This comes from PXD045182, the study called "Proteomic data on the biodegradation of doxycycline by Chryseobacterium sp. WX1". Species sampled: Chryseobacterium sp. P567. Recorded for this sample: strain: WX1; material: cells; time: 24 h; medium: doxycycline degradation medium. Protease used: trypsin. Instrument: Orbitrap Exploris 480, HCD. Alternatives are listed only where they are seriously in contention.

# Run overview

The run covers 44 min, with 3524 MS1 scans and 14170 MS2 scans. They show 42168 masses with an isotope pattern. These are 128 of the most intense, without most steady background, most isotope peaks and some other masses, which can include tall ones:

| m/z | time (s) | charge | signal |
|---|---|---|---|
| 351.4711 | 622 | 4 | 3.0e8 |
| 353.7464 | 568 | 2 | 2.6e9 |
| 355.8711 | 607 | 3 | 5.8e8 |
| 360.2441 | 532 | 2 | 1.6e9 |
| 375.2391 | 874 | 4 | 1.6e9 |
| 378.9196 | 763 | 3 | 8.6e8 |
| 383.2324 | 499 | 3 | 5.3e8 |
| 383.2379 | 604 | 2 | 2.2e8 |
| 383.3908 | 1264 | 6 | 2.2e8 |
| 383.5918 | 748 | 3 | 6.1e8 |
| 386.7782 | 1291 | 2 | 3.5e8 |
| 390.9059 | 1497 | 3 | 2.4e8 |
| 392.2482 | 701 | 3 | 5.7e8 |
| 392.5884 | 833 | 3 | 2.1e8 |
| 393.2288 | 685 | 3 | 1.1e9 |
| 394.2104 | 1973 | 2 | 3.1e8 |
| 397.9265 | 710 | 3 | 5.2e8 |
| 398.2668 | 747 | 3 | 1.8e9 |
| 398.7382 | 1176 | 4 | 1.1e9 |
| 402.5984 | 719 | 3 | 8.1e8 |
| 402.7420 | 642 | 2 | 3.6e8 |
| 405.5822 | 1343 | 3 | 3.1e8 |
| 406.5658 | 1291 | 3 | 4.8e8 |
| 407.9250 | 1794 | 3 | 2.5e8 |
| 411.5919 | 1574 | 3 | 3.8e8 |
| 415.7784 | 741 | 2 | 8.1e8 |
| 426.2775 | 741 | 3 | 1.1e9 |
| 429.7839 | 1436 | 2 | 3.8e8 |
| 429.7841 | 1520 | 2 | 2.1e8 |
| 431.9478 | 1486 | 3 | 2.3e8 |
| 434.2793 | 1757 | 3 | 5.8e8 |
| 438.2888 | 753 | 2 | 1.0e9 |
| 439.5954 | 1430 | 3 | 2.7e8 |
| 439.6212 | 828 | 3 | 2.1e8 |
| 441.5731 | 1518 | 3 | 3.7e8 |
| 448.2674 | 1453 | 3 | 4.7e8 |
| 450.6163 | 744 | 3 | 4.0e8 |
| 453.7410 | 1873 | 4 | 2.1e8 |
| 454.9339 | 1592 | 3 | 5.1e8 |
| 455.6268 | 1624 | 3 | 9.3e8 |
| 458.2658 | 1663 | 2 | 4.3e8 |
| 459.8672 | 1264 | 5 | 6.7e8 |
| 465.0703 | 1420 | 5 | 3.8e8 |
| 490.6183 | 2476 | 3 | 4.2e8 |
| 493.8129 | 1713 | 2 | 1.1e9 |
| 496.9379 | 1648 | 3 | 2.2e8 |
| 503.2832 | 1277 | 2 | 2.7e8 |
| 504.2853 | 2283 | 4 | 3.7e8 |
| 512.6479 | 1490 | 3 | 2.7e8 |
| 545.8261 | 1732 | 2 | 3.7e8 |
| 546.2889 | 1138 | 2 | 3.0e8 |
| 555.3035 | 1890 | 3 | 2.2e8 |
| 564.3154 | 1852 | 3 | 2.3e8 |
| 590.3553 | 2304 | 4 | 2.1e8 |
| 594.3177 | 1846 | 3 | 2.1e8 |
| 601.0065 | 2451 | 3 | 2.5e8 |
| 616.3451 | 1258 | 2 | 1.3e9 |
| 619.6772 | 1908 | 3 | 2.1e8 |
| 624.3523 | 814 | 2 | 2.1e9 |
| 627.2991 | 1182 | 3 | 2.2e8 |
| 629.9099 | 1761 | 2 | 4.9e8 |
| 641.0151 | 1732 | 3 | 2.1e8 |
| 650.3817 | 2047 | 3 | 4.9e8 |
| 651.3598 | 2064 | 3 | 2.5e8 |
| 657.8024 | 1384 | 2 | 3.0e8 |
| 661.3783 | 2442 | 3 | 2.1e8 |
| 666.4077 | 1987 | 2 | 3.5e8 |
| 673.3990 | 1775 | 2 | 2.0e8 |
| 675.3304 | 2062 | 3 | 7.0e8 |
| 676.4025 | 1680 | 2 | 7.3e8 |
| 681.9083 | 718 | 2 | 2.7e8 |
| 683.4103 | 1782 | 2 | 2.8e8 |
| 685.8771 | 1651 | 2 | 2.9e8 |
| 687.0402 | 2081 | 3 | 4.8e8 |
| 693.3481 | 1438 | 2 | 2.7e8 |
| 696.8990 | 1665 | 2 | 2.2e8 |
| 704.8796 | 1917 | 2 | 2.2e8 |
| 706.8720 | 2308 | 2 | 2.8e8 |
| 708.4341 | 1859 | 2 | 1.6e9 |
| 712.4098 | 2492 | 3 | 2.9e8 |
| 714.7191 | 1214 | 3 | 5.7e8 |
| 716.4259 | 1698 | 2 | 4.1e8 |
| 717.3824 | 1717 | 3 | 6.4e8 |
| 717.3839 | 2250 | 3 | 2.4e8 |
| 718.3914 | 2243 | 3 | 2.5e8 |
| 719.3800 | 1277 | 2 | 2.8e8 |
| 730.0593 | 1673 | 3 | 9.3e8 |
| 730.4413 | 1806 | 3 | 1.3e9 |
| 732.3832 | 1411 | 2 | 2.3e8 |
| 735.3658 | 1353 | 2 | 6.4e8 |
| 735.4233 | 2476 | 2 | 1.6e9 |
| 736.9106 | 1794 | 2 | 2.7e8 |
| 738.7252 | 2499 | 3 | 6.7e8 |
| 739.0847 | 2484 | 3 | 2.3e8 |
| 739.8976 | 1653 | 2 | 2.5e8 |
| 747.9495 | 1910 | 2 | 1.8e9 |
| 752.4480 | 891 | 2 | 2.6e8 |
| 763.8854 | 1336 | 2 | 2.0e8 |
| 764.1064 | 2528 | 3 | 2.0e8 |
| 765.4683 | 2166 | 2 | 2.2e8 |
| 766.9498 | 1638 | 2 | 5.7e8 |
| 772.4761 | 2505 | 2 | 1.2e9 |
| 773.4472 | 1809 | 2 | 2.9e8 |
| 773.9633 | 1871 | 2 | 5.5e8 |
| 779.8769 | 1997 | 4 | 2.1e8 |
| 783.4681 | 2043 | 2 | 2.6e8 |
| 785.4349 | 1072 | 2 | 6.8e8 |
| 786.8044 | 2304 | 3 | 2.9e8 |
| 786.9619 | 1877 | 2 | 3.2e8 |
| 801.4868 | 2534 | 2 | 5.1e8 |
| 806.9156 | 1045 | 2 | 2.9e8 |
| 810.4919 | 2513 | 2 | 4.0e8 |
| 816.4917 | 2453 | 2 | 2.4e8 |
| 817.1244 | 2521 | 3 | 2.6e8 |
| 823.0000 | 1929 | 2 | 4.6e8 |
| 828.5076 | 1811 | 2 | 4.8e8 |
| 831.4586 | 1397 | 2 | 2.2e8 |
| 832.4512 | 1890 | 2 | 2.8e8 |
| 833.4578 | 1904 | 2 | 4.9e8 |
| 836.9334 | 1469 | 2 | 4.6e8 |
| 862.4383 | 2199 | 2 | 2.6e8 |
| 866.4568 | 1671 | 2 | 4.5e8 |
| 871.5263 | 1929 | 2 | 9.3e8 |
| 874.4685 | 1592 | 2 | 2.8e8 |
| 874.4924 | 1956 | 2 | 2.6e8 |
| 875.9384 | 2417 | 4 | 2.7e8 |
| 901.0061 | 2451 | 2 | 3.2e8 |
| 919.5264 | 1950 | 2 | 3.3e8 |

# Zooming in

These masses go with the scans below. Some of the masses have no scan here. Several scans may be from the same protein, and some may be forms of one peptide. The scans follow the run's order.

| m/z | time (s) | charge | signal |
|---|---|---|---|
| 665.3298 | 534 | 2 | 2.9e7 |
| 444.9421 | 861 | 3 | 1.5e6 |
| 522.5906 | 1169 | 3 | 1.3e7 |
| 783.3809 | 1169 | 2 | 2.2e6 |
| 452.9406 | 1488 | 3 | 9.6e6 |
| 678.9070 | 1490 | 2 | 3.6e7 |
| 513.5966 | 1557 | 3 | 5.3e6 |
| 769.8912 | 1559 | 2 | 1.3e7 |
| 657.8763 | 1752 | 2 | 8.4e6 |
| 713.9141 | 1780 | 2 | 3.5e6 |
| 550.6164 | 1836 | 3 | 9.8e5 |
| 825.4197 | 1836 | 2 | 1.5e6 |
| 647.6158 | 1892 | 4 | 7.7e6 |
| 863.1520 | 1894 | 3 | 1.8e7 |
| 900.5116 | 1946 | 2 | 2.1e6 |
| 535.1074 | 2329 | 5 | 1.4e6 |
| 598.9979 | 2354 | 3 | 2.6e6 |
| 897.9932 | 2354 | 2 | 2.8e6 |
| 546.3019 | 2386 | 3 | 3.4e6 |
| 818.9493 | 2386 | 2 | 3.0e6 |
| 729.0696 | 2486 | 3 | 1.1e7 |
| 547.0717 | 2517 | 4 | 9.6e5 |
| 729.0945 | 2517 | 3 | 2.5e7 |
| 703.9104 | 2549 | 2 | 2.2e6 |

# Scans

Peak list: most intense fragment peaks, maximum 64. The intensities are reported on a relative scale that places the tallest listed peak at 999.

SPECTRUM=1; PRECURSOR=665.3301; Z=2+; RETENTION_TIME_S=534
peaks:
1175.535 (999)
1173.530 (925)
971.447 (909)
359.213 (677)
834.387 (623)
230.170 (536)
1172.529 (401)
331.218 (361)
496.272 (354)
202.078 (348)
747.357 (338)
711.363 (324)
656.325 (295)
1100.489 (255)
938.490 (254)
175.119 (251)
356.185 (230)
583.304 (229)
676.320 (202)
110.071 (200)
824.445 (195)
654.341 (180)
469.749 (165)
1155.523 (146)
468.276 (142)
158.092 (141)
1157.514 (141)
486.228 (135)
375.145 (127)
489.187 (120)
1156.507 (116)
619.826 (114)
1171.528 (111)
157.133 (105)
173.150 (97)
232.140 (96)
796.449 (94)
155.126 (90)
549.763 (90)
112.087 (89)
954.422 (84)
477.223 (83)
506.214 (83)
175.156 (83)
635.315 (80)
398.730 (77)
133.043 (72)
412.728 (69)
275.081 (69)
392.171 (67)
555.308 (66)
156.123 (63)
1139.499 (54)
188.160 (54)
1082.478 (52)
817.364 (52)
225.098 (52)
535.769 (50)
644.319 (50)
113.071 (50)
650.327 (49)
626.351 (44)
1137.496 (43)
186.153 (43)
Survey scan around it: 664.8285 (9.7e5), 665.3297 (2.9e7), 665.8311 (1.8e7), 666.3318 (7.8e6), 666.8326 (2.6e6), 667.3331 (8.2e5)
Putative peptide: [TMT6plex]-EHSAGLNC[Carbamidomethyl]GR, 99%
Matched peaks: 175.12 -> y1; 232.14 -> y2; 392.17 -> y3; 506.21 -> y4; 676.32 -> y6; 747.36 -> y7; 834.39 -> y8; 971.45 -> y9; 486.23 -> y9^2; 359.21 -> b1; 496.27 -> b2; 583.30 -> b3; 654.34 -> b4; 711.36 -> b5; 356.19 -> b5^2; 824.45 -> b6; 412.73 -> b6^2; 938.49 -> b7; 469.75 -> b7^2; 549.76 -> b8^2; 158.09 -> y1-NH3; 375.15 -> y3-NH3; 489.19 -> y4-NH3; 817.36 -> y8-NH3; 954.42 -> y9-NH3; 477.22 -> y9-H2O^2; 331.22 -> a1; 468.28 -> a2; 555.31 -> a3; 626.35 -> a4; 796.45 -> a6; 656.33 -> p-H2O^2; 225.10 -> internal HS; 275.08 -> internal NC[Carbamidomethyl]; 110.07 -> imm. H; 112.09 -> imm. R-NH3; 133.04 -> imm. C(cam); 230.17 -> cleaved tag

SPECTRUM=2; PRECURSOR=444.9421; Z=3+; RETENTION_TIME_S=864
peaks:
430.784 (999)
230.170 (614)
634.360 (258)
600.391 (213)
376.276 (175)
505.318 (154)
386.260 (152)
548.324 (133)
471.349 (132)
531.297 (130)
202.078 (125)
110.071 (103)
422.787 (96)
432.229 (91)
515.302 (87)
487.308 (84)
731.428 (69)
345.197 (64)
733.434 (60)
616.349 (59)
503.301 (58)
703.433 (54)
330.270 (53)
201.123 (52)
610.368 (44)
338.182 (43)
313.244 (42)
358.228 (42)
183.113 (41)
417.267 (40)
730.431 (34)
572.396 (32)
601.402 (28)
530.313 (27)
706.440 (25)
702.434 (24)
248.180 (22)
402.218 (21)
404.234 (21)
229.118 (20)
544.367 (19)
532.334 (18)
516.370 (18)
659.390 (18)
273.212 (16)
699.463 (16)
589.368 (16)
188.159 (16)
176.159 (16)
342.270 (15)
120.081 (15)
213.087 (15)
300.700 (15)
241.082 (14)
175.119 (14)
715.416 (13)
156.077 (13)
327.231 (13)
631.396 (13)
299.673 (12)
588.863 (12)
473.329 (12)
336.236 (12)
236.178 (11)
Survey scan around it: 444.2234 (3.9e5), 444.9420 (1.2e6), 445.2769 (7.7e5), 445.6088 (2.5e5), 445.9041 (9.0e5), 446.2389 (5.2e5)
Putative peptide: IK[TMT6plex]EVEEK[TMT6plex], 99%
Matched peaks: 376.28 -> y1; 505.32 -> y2; 634.36 -> y3; 733.43 -> y4; 610.37 -> y6^2; 471.35 -> b2; 236.18 -> b2^2; 600.39 -> b3; 300.70 -> b3^2; 699.46 -> b4; 487.31 -> y2-H2O; 616.35 -> y3-H2O; 715.42 -> y4-H2O; 572.40 -> a3; 230.17 -> cleaved tag

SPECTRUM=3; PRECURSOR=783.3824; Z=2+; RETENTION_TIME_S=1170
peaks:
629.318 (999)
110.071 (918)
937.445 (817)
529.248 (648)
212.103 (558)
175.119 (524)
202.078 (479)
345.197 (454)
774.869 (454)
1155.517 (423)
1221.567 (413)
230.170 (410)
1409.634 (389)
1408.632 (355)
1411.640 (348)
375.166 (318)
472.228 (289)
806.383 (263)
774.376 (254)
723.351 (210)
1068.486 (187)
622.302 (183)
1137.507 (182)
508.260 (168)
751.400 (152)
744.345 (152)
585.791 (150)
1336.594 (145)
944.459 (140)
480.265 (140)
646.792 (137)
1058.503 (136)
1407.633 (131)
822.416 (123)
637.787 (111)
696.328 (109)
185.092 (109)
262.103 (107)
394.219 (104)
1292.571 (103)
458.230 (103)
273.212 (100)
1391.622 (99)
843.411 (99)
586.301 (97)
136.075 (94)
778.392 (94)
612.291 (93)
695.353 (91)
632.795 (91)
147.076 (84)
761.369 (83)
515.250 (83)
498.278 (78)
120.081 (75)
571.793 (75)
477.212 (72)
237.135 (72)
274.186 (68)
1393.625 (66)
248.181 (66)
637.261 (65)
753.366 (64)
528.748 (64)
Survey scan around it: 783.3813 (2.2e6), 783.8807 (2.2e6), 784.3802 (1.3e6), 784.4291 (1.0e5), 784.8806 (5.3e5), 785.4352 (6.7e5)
Putative peptide: [TMT6plex]-DYNTVDMSHVR, 99%
Matched peaks: 175.12 -> y1; 274.19 -> y2; 498.28 -> y4; 629.32 -> y5; 744.35 -> y6; 843.41 -> y7; 944.46 -> y8; 1058.50 -> y9; 1221.57 -> y10; 345.20 -> b1; 508.26 -> b2; 622.30 -> b3; 723.35 -> b4; 822.42 -> b5; 937.45 -> b6; 1068.49 -> b7; 1155.52 -> b8; 1292.57 -> b9; 646.79 -> b9^2; 696.33 -> b10^2; 394.22 -> y3-NH3; 612.29 -> y5-NH3; 1137.51 -> b8-H2O; 637.79 -> b9-H2O^2; 480.27 -> a2; 695.35 -> a4; 774.38 -> p-H2O^2; 774.87 -> p-NH3^2; 237.14 -> internal HV; 110.07 -> imm. H; 136.08 -> imm. Y; 230.17 -> cleaved tag

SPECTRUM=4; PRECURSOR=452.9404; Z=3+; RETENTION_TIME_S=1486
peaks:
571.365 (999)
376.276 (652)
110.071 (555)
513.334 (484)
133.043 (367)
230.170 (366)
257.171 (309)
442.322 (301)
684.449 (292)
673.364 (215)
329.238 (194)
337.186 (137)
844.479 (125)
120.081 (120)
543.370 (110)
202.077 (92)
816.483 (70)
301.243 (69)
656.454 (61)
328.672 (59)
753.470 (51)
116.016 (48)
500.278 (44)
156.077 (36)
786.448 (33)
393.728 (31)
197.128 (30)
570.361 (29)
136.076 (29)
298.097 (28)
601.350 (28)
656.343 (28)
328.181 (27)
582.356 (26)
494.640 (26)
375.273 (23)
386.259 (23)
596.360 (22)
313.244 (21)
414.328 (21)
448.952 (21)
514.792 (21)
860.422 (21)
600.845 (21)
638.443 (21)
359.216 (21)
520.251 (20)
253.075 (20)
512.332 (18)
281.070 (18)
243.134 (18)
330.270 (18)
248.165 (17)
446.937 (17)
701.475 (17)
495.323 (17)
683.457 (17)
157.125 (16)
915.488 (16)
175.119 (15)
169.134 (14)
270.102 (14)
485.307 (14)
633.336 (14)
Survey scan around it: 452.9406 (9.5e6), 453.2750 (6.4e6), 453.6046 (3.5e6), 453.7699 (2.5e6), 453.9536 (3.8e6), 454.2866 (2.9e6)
Putative peptide: [TMT6plex]-VIEIC[Carbamidomethyl]HK[TMT6plex], 99%
Matched peaks: 376.28 -> y1; 513.33 -> y2; 257.17 -> y2^2; 673.36 -> y3; 337.19 -> y3^2; 786.45 -> y4; 393.73 -> y4^2; 915.49 -> y5; 514.79 -> y6^2; 329.24 -> b1; 442.32 -> b2; 571.37 -> b3; 684.45 -> b4; 844.48 -> b5; 495.32 -> y2-H2O; 656.34 -> y3-NH3; 328.67 -> y3-NH3^2; 301.24 -> a1; 414.33 -> a2; 543.37 -> a3; 656.45 -> a4; 816.48 -> a5; 446.94 -> p-H2O^3; 243.13 -> internal IE; 270.10 -> internal C[Carbamidomethyl]H-CO; 298.10 -> internal C[Carbamidomethyl]H; 110.07 -> imm. H; 133.04 -> imm. C(cam); 230.17 -> cleaved tag

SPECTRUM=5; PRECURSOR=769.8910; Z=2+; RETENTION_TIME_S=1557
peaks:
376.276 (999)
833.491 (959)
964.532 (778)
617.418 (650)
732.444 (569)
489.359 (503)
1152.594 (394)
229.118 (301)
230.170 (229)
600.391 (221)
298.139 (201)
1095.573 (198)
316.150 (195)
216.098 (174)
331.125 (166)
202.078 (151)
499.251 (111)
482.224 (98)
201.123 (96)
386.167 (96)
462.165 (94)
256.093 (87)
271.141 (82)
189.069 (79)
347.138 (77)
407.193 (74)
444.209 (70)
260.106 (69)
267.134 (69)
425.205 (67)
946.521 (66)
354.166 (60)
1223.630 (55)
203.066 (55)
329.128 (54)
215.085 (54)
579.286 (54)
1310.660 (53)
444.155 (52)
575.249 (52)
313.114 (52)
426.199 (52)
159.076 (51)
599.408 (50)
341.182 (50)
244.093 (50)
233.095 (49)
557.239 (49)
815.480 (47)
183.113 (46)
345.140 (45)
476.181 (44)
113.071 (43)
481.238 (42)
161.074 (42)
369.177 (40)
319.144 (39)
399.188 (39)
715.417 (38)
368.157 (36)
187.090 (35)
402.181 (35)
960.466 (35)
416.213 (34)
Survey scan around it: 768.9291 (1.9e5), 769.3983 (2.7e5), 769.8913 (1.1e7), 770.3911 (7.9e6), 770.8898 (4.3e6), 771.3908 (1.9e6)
Putative peptide: LDSAGMMTDQIK[TMT6plex], 99%
Matched peaks: 376.28 -> y1; 489.36 -> y2; 617.42 -> y3; 732.44 -> y4; 833.49 -> y5; 964.53 -> y6; 1095.57 -> y7; 1152.59 -> y8; 1223.63 -> y9; 1310.66 -> y10; 229.12 -> b2; 316.15 -> b3; 444.21 -> b5; 575.25 -> b6; 599.41 -> y3-H2O; 600.39 -> y3-NH3; 715.42 -> y4-NH3; 815.48 -> y5-H2O; 946.52 -> y6-H2O; 298.14 -> b3-H2O; 369.18 -> b4-H2O; 426.20 -> b5-H2O; 557.24 -> b6-H2O; 201.12 -> a2; 416.21 -> a5; 159.08 -> internal SA; 161.07 -> internal GM-CO; 189.07 -> internal GM; 203.07 -> internal DS; 215.09 -> internal MT-H2O; 216.10 -> internal SAG; 233.10 -> internal MT; 244.09 -> internal DQ; 260.11 -> internal AGM; 331.13 -> internal DSAG; 345.14 -> internal TDQ; 347.14 -> internal SAGM; 476.18 -> internal MTDQ; 230.17 -> cleaved tag

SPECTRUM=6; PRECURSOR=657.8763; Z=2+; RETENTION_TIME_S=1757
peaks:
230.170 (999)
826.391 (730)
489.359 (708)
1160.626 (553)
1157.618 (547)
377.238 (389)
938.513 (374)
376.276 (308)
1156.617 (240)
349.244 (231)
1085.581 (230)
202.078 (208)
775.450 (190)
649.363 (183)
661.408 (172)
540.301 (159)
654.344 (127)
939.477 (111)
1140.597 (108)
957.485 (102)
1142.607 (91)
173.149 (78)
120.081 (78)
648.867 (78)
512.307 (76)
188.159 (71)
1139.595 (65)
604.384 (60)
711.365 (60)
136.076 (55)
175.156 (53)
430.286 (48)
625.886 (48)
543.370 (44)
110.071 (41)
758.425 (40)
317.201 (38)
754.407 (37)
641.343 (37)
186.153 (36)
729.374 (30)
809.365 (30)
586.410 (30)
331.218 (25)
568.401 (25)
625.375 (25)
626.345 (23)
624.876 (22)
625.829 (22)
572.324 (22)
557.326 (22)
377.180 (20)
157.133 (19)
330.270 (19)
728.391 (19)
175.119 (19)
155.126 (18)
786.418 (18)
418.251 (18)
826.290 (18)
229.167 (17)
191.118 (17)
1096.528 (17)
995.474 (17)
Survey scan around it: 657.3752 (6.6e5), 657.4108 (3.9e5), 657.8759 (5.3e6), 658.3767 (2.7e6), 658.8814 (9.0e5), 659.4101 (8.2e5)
Putative peptide: [TMT6plex]-FYNGDLK[TMT6plex], 90%
Matched peaks: 376.28 -> y1; 489.36 -> y2; 604.38 -> y3; 661.41 -> y4; 775.45 -> y5; 938.51 -> y6; 377.24 -> b1; 540.30 -> b2; 654.34 -> b3; 711.37 -> b4; 826.39 -> b5; 939.48 -> b6; 758.43 -> y5-NH3; 809.37 -> b5-NH3; 349.24 -> a1; 512.31 -> a2; 626.35 -> a3; 648.87 -> p-H2O^2; 649.36 -> p-NH3^2; 120.08 -> imm. F; 136.08 -> imm. Y; 230.17 -> cleaved tag

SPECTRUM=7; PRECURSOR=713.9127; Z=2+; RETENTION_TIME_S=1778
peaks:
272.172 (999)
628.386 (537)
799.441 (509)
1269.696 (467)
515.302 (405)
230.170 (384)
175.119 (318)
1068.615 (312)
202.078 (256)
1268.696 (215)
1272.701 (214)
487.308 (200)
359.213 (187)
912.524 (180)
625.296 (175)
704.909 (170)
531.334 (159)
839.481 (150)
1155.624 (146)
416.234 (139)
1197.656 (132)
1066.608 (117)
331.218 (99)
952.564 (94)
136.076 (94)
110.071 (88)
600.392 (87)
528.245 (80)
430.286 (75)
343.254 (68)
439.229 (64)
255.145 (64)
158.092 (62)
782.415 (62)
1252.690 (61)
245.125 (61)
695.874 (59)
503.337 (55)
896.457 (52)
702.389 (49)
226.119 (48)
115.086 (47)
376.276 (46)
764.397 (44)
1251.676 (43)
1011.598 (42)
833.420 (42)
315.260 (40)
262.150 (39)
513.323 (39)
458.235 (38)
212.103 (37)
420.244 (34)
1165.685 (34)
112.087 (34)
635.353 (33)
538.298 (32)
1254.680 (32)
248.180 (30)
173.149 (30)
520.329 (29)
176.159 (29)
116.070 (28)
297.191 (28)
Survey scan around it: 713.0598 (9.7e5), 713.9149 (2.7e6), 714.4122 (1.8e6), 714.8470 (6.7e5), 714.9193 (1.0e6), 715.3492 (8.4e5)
Putative peptide: [TMT6plex]-EGVLPGGLNVSR, 99%
Matched peaks: 175.12 -> y1; 262.15 -> y2; 702.39 -> y7; 799.44 -> y8; 912.52 -> y9; 1011.60 -> y10; 1068.62 -> y11; 359.21 -> b1; 416.23 -> b2; 515.30 -> b3; 628.39 -> b4; 839.48 -> b7; 952.56 -> b8; 1066.61 -> b9; 1165.69 -> b10; 158.09 -> y1-NH3; 245.13 -> y2-NH3; 458.24 -> y4-NH3; 782.42 -> y8-NH3; 331.22 -> a1; 487.31 -> a3; 600.39 -> a4; 704.91 -> p-H2O^2; 212.10 -> internal PGG; 439.23 -> internal PGGLN; 538.30 -> internal PGGLNV; 112.09 -> imm. R-NH3; 230.17 -> cleaved tag

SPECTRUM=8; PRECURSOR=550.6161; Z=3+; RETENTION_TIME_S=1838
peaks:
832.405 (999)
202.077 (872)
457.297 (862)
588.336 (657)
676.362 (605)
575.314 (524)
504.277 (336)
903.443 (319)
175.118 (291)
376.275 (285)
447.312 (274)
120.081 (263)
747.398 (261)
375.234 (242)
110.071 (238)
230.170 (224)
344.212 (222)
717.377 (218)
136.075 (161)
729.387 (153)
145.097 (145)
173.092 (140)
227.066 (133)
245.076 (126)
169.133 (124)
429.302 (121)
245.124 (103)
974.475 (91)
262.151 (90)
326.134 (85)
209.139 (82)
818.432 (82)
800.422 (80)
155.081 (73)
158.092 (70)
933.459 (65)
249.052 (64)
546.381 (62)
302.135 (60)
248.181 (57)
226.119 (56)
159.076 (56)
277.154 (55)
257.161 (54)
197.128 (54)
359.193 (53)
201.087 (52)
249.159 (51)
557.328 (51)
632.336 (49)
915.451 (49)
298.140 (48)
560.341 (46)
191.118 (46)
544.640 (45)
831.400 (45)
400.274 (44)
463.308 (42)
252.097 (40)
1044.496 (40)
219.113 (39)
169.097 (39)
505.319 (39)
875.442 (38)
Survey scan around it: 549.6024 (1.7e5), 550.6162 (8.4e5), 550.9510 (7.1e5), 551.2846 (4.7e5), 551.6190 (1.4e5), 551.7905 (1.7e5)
Putative peptide: [TMT6plex]-NLMEDAATAEISR, 99%
Matched peaks: 175.12 -> y1; 262.15 -> y2; 375.23 -> y3; 504.28 -> y4; 575.31 -> y5; 676.36 -> y6; 747.40 -> y7; 818.43 -> y8; 933.46 -> y9; 344.21 -> b1; 457.30 -> b2; 588.34 -> b3; 717.38 -> b4; 832.41 -> b5; 903.44 -> b6; 974.48 -> b7; 158.09 -> y1-NH3; 245.12 -> y2-NH3; 729.39 -> y7-H2O; 800.42 -> y8-H2O; 915.45 -> y9-H2O; 1044.50 -> y10-H2O; 429.30 -> a2; 560.34 -> a3; 875.44 -> a6; 145.10 -> internal AT-CO; 155.08 -> internal AT-H2O; 173.09 -> internal AT; 201.09 -> internal AE; 227.07 -> internal ED-H2O; 245.08 -> internal ED; 302.14 -> internal TAE; 230.17 -> cleaved tag

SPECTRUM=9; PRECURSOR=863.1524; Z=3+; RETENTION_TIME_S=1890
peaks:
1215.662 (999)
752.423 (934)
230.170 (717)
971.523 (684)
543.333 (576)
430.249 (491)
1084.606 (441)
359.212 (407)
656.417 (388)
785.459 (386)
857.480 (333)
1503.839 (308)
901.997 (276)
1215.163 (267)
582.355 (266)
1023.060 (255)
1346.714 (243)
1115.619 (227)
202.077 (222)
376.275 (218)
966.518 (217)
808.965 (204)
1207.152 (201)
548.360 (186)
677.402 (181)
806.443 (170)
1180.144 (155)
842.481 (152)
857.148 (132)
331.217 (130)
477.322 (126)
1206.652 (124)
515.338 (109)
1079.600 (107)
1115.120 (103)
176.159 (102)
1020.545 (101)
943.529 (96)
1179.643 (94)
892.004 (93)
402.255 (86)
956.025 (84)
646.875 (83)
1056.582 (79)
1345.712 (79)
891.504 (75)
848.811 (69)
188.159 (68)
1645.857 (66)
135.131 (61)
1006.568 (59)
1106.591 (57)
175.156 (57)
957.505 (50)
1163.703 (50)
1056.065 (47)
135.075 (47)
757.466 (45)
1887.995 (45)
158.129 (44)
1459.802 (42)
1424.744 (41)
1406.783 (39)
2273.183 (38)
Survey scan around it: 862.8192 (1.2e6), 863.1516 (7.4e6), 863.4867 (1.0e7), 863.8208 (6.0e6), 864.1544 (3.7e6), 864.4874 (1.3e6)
Putative peptide: [TMT6plex]-EAILEGEIPNEK[TMT6plex]EEATK[TMT6plex], 99%
Matched peaks: 376.28 -> y1; 477.32 -> y2; 548.36 -> y3; 677.40 -> y4; 806.44 -> y5; 1163.70 -> y6; 582.36 -> y6^2; 646.88 -> y7^2; 1406.78 -> y8; 1503.84 -> y9; 752.42 -> y9^2; 808.97 -> y10^2; 902.00 -> y12^2; 966.52 -> y13^2; 1023.06 -> y14^2; 1079.60 -> y15^2; 1115.12 -> y16^2; 359.21 -> b1; 430.25 -> b2; 543.33 -> b3; 656.42 -> b4; 785.46 -> b5; 842.48 -> b6; 971.52 -> b7; 1084.61 -> b8; 1424.74 -> b11; 891.50 -> b12^2; 956.03 -> b13^2; 1020.55 -> b14^2; 1056.07 -> b15^2; 1106.59 -> b16^2; 957.51 -> y13-H2O^2; 331.22 -> a1; 402.26 -> a2; 515.34 -> a3; 757.47 -> a5; 943.53 -> a7; 857.15 -> p-H2O^3; 857.48 -> p-NH3^3; 230.17 -> cleaved tag; 892.00 -> b12^2 isotope; 1115.62 -> y16^2 isotope

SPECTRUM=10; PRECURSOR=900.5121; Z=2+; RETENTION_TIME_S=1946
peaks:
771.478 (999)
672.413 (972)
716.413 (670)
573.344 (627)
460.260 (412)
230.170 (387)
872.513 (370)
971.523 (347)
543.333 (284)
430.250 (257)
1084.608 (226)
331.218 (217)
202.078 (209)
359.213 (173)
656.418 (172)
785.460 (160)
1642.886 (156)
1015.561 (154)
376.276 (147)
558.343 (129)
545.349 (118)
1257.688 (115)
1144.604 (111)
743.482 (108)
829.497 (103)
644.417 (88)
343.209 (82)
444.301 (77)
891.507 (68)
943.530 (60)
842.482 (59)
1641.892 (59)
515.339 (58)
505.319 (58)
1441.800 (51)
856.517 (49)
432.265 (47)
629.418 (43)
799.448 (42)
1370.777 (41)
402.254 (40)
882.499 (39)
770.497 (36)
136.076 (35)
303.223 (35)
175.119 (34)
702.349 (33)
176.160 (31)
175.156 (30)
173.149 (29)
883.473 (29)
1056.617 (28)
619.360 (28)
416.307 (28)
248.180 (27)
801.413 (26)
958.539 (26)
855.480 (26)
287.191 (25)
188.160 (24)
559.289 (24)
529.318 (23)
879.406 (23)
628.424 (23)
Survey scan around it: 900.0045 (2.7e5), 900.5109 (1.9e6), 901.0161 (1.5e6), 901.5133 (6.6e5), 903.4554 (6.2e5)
Relative to scan 9, the neutral mass is about 787.43 Da lighter. Recurring here: scan 9's b2, b3, b4, b5, b6, b7, b8 and y1. Shifted by that mass: that scan's y8 to 619.36 (y3 here), y9 to 716.41 (y4 here).
Putative peptide: [TMT6plex]-EAILEGEIPNEK[TMT6plex], 99%
Matched peaks: 376.28 -> y1; 505.32 -> y2; 619.36 -> y3; 716.41 -> y4; 829.50 -> y5; 958.54 -> y6; 1015.56 -> y7; 1144.60 -> y8; 1257.69 -> y9; 1370.78 -> y10; 1441.80 -> y11; 359.21 -> b1; 430.25 -> b2; 543.33 -> b3; 656.42 -> b4; 785.46 -> b5; 842.48 -> b6; 971.52 -> b7; 1084.61 -> b8; 331.22 -> a1; 402.25 -> a2; 515.34 -> a3; 628.42 -> a4; 943.53 -> a7; 1056.62 -> a8; 891.51 -> p-H2O^2; 230.17 -> cleaved tag

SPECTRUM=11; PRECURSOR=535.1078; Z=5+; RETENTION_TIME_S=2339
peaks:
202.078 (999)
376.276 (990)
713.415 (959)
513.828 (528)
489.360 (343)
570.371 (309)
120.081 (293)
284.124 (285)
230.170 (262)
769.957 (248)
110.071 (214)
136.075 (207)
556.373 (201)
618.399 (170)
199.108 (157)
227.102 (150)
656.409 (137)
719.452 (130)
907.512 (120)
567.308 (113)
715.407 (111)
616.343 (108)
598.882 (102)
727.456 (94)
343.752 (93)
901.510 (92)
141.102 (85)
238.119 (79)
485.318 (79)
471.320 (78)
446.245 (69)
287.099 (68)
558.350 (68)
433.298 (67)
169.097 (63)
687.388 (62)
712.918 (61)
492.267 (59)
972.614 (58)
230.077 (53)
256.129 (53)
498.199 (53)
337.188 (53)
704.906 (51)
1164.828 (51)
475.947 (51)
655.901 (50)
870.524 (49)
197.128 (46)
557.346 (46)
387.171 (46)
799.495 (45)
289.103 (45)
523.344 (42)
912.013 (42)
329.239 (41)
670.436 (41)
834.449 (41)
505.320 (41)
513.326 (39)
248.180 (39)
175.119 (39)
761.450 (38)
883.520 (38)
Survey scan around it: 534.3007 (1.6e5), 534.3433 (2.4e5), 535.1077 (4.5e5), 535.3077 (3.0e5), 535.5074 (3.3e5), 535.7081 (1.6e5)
Putative peptide: [TMT6plex]-VK[TMT6plex]PWGIGNDLPEGMTEIK[TMT6plex], 99%
Matched peaks: 376.28 -> y1; 489.36 -> y2; 618.40 -> y3; 719.45 -> y4; 907.51 -> y6; 567.31 -> y8^2; 329.24 -> b1; 343.75 -> b2^2; 485.32 -> b4^2; 513.83 -> b5^2; 570.37 -> b6^2; 598.88 -> b7^2; 655.90 -> b8^2; 713.42 -> b9^2; 769.96 -> b10^2; 505.32 -> b5-NH3^2; 704.91 -> b9-NH3^2; 761.45 -> b10-NH3^2; 199.11 -> internal PE-CO; 227.10 -> internal PE; 230.08 -> internal ND; 284.12 -> internal PEG; 287.10 -> internal GND; 230.17 -> cleaved tag

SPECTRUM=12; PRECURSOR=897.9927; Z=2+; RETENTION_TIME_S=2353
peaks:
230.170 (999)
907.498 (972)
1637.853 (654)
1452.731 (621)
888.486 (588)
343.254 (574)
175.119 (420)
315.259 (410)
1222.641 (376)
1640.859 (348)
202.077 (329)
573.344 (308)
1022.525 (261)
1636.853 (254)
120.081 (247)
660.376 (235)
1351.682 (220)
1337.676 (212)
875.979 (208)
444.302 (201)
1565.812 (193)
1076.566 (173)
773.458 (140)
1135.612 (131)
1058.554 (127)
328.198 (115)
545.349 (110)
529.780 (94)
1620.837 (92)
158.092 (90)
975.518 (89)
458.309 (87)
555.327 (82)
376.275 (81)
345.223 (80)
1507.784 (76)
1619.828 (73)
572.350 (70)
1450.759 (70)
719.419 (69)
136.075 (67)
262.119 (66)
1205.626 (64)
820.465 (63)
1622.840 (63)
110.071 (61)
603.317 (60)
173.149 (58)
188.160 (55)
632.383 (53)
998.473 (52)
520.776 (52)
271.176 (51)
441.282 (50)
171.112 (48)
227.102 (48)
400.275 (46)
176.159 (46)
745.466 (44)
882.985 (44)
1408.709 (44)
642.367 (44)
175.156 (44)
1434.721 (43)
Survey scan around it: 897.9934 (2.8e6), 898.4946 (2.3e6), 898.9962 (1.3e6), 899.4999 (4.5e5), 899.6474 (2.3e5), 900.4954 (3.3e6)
Putative peptide: [TMT6plex]-LTESIDSTFNIGIR, 99%
Matched peaks: 175.12 -> y1; 345.22 -> y3; 458.31 -> y4; 572.35 -> y5; 719.42 -> y6; 820.47 -> y7; 907.50 -> y8; 1022.53 -> y9; 1135.61 -> y10; 1222.64 -> y11; 1351.68 -> y12; 1452.73 -> y13; 343.25 -> b1; 444.30 -> b2; 573.34 -> b3; 660.38 -> b4; 773.46 -> b5; 888.49 -> b6; 975.52 -> b7; 1076.57 -> b8; 1337.68 -> b10; 1450.76 -> b11; 1507.78 -> b12; 158.09 -> y1-NH3; 271.18 -> y2-NH3; 328.20 -> y3-NH3; 441.28 -> y4-NH3; 603.32 -> y11-NH3^2; 1434.72 -> y13-H2O; 642.37 -> b4-H2O; 1058.55 -> b8-H2O; 1205.63 -> b9-H2O; 315.26 -> a1; 545.35 -> a3; 632.38 -> a4; 745.47 -> a5; 171.11 -> internal IG; 262.12 -> internal FN; 120.08 -> imm. F; 230.17 -> cleaved tag

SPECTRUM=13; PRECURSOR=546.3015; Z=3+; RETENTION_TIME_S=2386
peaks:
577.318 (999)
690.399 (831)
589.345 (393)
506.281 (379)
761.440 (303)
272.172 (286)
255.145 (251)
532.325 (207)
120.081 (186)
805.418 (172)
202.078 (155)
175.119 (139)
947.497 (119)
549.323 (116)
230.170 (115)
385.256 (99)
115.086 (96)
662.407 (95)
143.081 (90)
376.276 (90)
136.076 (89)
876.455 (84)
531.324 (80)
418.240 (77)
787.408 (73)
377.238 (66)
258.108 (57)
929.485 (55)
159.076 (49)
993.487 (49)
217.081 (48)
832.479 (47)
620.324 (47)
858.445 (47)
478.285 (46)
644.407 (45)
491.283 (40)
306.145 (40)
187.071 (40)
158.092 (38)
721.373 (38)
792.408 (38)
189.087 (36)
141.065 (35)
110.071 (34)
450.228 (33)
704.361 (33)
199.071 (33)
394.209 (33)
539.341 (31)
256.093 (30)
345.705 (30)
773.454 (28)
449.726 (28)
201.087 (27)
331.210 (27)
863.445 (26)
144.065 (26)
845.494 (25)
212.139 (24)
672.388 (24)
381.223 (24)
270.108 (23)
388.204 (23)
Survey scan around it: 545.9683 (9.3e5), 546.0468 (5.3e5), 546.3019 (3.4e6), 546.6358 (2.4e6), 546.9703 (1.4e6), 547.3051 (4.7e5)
Putative peptide: [TMT6plex]-FEAIAADTGFIPR, 99%
Matched peaks: 175.12 -> y1; 272.17 -> y2; 385.26 -> y3; 532.33 -> y4; 589.35 -> y5; 805.42 -> y7; 876.46 -> y8; 377.24 -> b1; 506.28 -> b2; 577.32 -> b3; 690.40 -> b4; 761.44 -> b5; 832.48 -> b6; 947.50 -> b7; 158.09 -> y1-NH3; 255.15 -> y2-NH3; 787.41 -> y7-H2O; 394.21 -> y7-H2O^2; 858.45 -> y8-H2O; 672.39 -> b4-H2O; 929.49 -> b7-H2O; 478.29 -> a2; 549.32 -> a3; 662.41 -> a4; 115.09 -> internal AA-CO; 141.07 -> internal TG-H2O; 143.08 -> internal AA; 159.08 -> internal TG; 187.07 -> internal AD; 189.09 -> internal DT-CO; 199.07 -> internal DT-H2O; 201.09 -> internal EA; 217.08 -> internal DT; 258.11 -> internal AAD; 306.15 -> internal TGF; 120.08 -> imm. F; 230.17 -> cleaved tag

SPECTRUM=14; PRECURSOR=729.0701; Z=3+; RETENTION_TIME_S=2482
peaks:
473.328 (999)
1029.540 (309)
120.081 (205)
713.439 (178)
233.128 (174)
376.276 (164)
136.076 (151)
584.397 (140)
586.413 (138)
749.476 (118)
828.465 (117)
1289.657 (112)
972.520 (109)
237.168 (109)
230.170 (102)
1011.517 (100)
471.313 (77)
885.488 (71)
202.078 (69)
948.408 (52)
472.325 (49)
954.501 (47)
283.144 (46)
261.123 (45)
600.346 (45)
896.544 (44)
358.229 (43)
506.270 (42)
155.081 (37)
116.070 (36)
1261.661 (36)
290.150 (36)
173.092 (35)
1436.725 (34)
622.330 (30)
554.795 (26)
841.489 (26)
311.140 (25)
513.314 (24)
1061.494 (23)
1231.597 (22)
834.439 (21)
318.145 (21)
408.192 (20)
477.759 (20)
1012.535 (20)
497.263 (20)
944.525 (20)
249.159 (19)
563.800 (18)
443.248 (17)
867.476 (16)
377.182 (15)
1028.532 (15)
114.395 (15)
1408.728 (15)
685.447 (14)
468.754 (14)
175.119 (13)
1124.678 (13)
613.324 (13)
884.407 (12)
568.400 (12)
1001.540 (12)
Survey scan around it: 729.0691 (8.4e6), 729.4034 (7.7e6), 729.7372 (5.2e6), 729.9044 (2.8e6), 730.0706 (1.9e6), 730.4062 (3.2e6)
Putative peptide: [TMT6plex]-QLLEN[Deamidated]GSGPYFYLPK[TMT6plex], 99%
Matched peaks: 376.28 -> y1; 473.33 -> y2; 237.17 -> y2^2; 586.41 -> y3; 749.48 -> y4; 896.54 -> y5; 358.23 -> b1; 471.31 -> b2; 584.40 -> b3; 713.44 -> b4; 828.47 -> b5; 885.49 -> b6; 972.52 -> b7; 1029.54 -> b8; 1289.66 -> b10; 1436.73 -> b11; 568.40 -> y3-H2O; 867.48 -> b6-H2O; 954.50 -> b7-H2O; 685.45 -> a4; 944.53 -> a7; 1001.54 -> a8; 1261.66 -> a10; 1408.73 -> a11; 155.08 -> internal GP; 233.13 -> internal PY-CO; 261.12 -> internal PY; 283.14 -> internal YF-CO; 311.14 -> internal YF; 318.15 -> internal GPY; 408.19 -> internal PYF; 120.08 -> imm. F; 136.08 -> imm. Y; 230.17 -> cleaved tag

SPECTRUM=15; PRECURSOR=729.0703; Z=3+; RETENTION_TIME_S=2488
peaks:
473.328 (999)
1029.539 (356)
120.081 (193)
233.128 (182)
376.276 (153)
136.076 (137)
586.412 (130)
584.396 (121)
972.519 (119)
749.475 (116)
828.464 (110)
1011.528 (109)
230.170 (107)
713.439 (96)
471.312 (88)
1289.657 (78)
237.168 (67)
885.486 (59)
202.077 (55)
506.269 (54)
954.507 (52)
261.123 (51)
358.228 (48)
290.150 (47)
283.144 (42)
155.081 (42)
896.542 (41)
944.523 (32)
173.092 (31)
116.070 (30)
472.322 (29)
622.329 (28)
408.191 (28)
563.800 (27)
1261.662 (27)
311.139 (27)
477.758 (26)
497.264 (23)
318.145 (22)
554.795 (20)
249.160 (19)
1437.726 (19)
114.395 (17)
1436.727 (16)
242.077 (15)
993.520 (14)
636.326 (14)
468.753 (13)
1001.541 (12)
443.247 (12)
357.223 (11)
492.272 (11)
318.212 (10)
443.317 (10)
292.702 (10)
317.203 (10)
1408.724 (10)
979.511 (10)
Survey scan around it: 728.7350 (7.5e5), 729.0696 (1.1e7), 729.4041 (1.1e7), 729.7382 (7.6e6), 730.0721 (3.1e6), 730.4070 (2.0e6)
Same precursor as scan 14 and at about the same time. The peaks in common include scan 14's b10, b11, y1, y2, y2^2, y3, y4 and y5.
Putative peptide: [TMT6plex]-QLLEN[Deamidated]GSGPYFYLPK[TMT6plex], 99%
Matched peaks: 376.28 -> y1; 473.33 -> y2; 237.17 -> y2^2; 586.41 -> y3; 749.48 -> y4; 896.54 -> y5; 358.23 -> b1; 471.31 -> b2; 584.40 -> b3; 713.44 -> b4; 828.46 -> b5; 885.49 -> b6; 972.52 -> b7; 1029.54 -> b8; 1289.66 -> b10; 1436.73 -> b11; 954.51 -> b7-H2O; 1011.53 -> b8-H2O; 443.32 -> a2; 944.52 -> a7; 1001.54 -> a8; 1261.66 -> a10; 1408.72 -> a11; 155.08 -> internal GP; 233.13 -> internal PY-CO; 261.12 -> internal PY; 283.14 -> internal YF-CO; 311.14 -> internal YF; 318.15 -> internal GPY; 408.19 -> internal PYF; 120.08 -> imm. F; 136.08 -> imm. Y; 230.17 -> cleaved tag; 1437.73 -> b11 isotope

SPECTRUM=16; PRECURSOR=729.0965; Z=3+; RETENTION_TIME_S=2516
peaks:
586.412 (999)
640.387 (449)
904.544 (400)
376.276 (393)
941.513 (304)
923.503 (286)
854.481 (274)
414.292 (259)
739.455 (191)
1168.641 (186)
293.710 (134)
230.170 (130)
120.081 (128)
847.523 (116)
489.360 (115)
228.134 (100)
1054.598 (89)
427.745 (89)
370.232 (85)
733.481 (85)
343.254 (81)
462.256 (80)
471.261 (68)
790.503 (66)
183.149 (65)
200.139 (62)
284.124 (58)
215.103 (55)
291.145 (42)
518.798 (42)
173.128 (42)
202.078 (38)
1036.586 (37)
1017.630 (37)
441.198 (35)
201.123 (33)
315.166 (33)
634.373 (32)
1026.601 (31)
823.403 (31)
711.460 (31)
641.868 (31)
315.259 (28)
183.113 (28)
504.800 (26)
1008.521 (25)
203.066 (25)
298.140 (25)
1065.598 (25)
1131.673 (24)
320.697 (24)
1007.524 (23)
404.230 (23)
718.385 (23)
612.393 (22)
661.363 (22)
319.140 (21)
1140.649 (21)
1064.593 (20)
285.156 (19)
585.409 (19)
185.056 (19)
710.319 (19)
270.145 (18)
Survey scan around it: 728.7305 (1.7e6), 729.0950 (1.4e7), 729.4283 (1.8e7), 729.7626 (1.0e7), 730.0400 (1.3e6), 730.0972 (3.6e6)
Putative peptide: [TMT6plex]-IAPEVDSLNIGGGFPIK[TMT6plex], 90%
Matched peaks: 376.28 -> y1; 489.36 -> y2; 586.41 -> y3; 293.71 -> y3^2; 733.48 -> y4; 790.50 -> y5; 847.52 -> y6; 904.54 -> y7; 1017.63 -> y8; 1131.67 -> y9; 343.25 -> b1; 414.29 -> b2; 640.39 -> b4; 739.46 -> b5; 854.48 -> b6; 941.51 -> b7; 1054.60 -> b8; 1168.64 -> b9; 923.50 -> b7-H2O; 1036.59 -> b8-H2O; 315.26 -> a1; 612.39 -> a4; 711.46 -> a5; 1026.60 -> a8; 1140.65 -> a9; 173.13 -> internal SL-CO; 183.11 -> internal SL-H2O; 185.06 -> internal DS-H2O; 200.14 -> internal LN-CO; 201.12 -> internal SL; 203.07 -> internal DS; 215.10 -> internal VD; 228.13 -> internal LN; 285.16 -> internal NIG; 298.14 -> internal APE; 315.17 -> internal SLN; 319.14 -> internal GGGF; 441.20 -> internal PEVD; 120.08 -> imm. F; 230.17 -> cleaved tag

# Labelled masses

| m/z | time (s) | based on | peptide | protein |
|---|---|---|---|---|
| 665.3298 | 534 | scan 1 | [TMT6plex]-EHSAGLNC[Carbamidomethyl]GR | aceB |
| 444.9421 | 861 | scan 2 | IK[TMT6plex]EVEEK[TMT6plex] | HD domain-containing protein (A0A411DJA6) |
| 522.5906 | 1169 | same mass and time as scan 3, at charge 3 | [TMT6plex]-DYNTVDMSHVR | bglX |
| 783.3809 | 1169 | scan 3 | [TMT6plex]-DYNTVDMSHVR | bglX |
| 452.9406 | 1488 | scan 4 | [TMT6plex]-VIEIC[Carbamidomethyl]HK[TMT6plex] | aceB |
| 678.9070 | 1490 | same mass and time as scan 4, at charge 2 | [TMT6plex]-VIEIC[Carbamidomethyl]HK[TMT6plex] | aceB |
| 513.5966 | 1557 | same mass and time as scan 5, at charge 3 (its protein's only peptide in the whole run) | LDSAGMMTDQIK[TMT6plex] | DUF2892 domain-containing protein (A0AAD1DXQ9) (rests on one peptide) |
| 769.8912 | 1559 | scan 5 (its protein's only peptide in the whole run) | LDSAGMMTDQIK[TMT6plex] | DUF2892 domain-containing protein (A0AAD1DXQ9) (rests on one peptide) |
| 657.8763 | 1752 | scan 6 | [TMT6plex]-FYNGDLK[TMT6plex] | bglX |
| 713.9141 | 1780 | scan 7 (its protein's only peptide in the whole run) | [TMT6plex]-EGVLPGGLNVSR | L-serine dehydratase (A0A411DQN2) (rests on one peptide) |
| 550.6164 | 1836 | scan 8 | [TMT6plex]-NLMEDAATAEISR | aceB |
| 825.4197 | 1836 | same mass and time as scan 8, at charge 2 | [TMT6plex]-NLMEDAATAEISR | aceB |
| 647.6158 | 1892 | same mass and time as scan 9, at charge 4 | [TMT6plex]-EAILEGEIPNEK[TMT6plex]EEATK[TMT6plex] | HD domain-containing protein (A0A411DJA6) |
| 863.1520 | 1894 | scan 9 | [TMT6plex]-EAILEGEIPNEK[TMT6plex]EEATK[TMT6plex] | HD domain-containing protein (A0A411DJA6) |
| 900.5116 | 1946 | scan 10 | [TMT6plex]-EAILEGEIPNEK[TMT6plex] | HD domain-containing protein (A0A411DJA6) |
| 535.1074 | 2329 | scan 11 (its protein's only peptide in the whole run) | [TMT6plex]-VK[TMT6plex]PWGIGNDLPEGMTEIK[TMT6plex] | SH3 domain-containing protein (A0A411DJ95) (rests on one peptide) |
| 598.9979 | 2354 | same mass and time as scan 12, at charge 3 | [TMT6plex]-LTESIDSTFNIGIR | Decarboxylase (A0A0N0IUN8) |
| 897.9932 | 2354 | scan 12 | [TMT6plex]-LTESIDSTFNIGIR | Decarboxylase (A0A0N0IUN8) |
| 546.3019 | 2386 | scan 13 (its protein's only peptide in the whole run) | [TMT6plex]-FEAIAADTGFIPR | Vgr family protein (A0AAD0YX13) (rests on one peptide) |
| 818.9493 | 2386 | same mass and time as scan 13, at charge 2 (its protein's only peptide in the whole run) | [TMT6plex]-FEAIAADTGFIPR | Vgr family protein (A0AAD0YX13) (rests on one peptide) |
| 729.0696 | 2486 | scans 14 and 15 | [TMT6plex]-QLLEN[Deamidated]GSGPYFYLPK[TMT6plex] | aceB |
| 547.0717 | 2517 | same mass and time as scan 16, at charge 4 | [TMT6plex]-IAPEVDSLNIGGGFPIK[TMT6plex] | Decarboxylase (A0A0N0IUN8) |
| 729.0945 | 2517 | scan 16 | [TMT6plex]-IAPEVDSLNIGGGFPIK[TMT6plex] | Decarboxylase (A0A0N0IUN8) |
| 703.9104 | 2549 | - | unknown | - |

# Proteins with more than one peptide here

- Scans 1, 4, 8, 14 and 15: 4 peptides of Malate synthase (aceB, A0A411DK20, Chryseobacterium indologenes). These scans cover residues 195-209, 261-270, 309-315 and 435-447 of its 524 residues.
- Scans 2, 9 and 10: 3 peptides of HD domain-containing protein (EU348_04480, A0A411DJA6, Chryseobacterium indologenes). These scans cover residues 401-407 and 443-459 of its 472 residues.
- Scans 3 and 6: 2 peptides of Periplasmic beta-glucosidase (bglX, A0A411DIK0, Chryseobacterium indologenes). These scans cover residues 229-239 and 741-747 of its 775 residues.
- Scans 12 and 16: 2 peptides of Decarboxylase (AOB46_17755, A0A0N0IUN8, Chryseobacterium indologenes). These scans cover residues 166-179 and 252-268 of its 464 residues.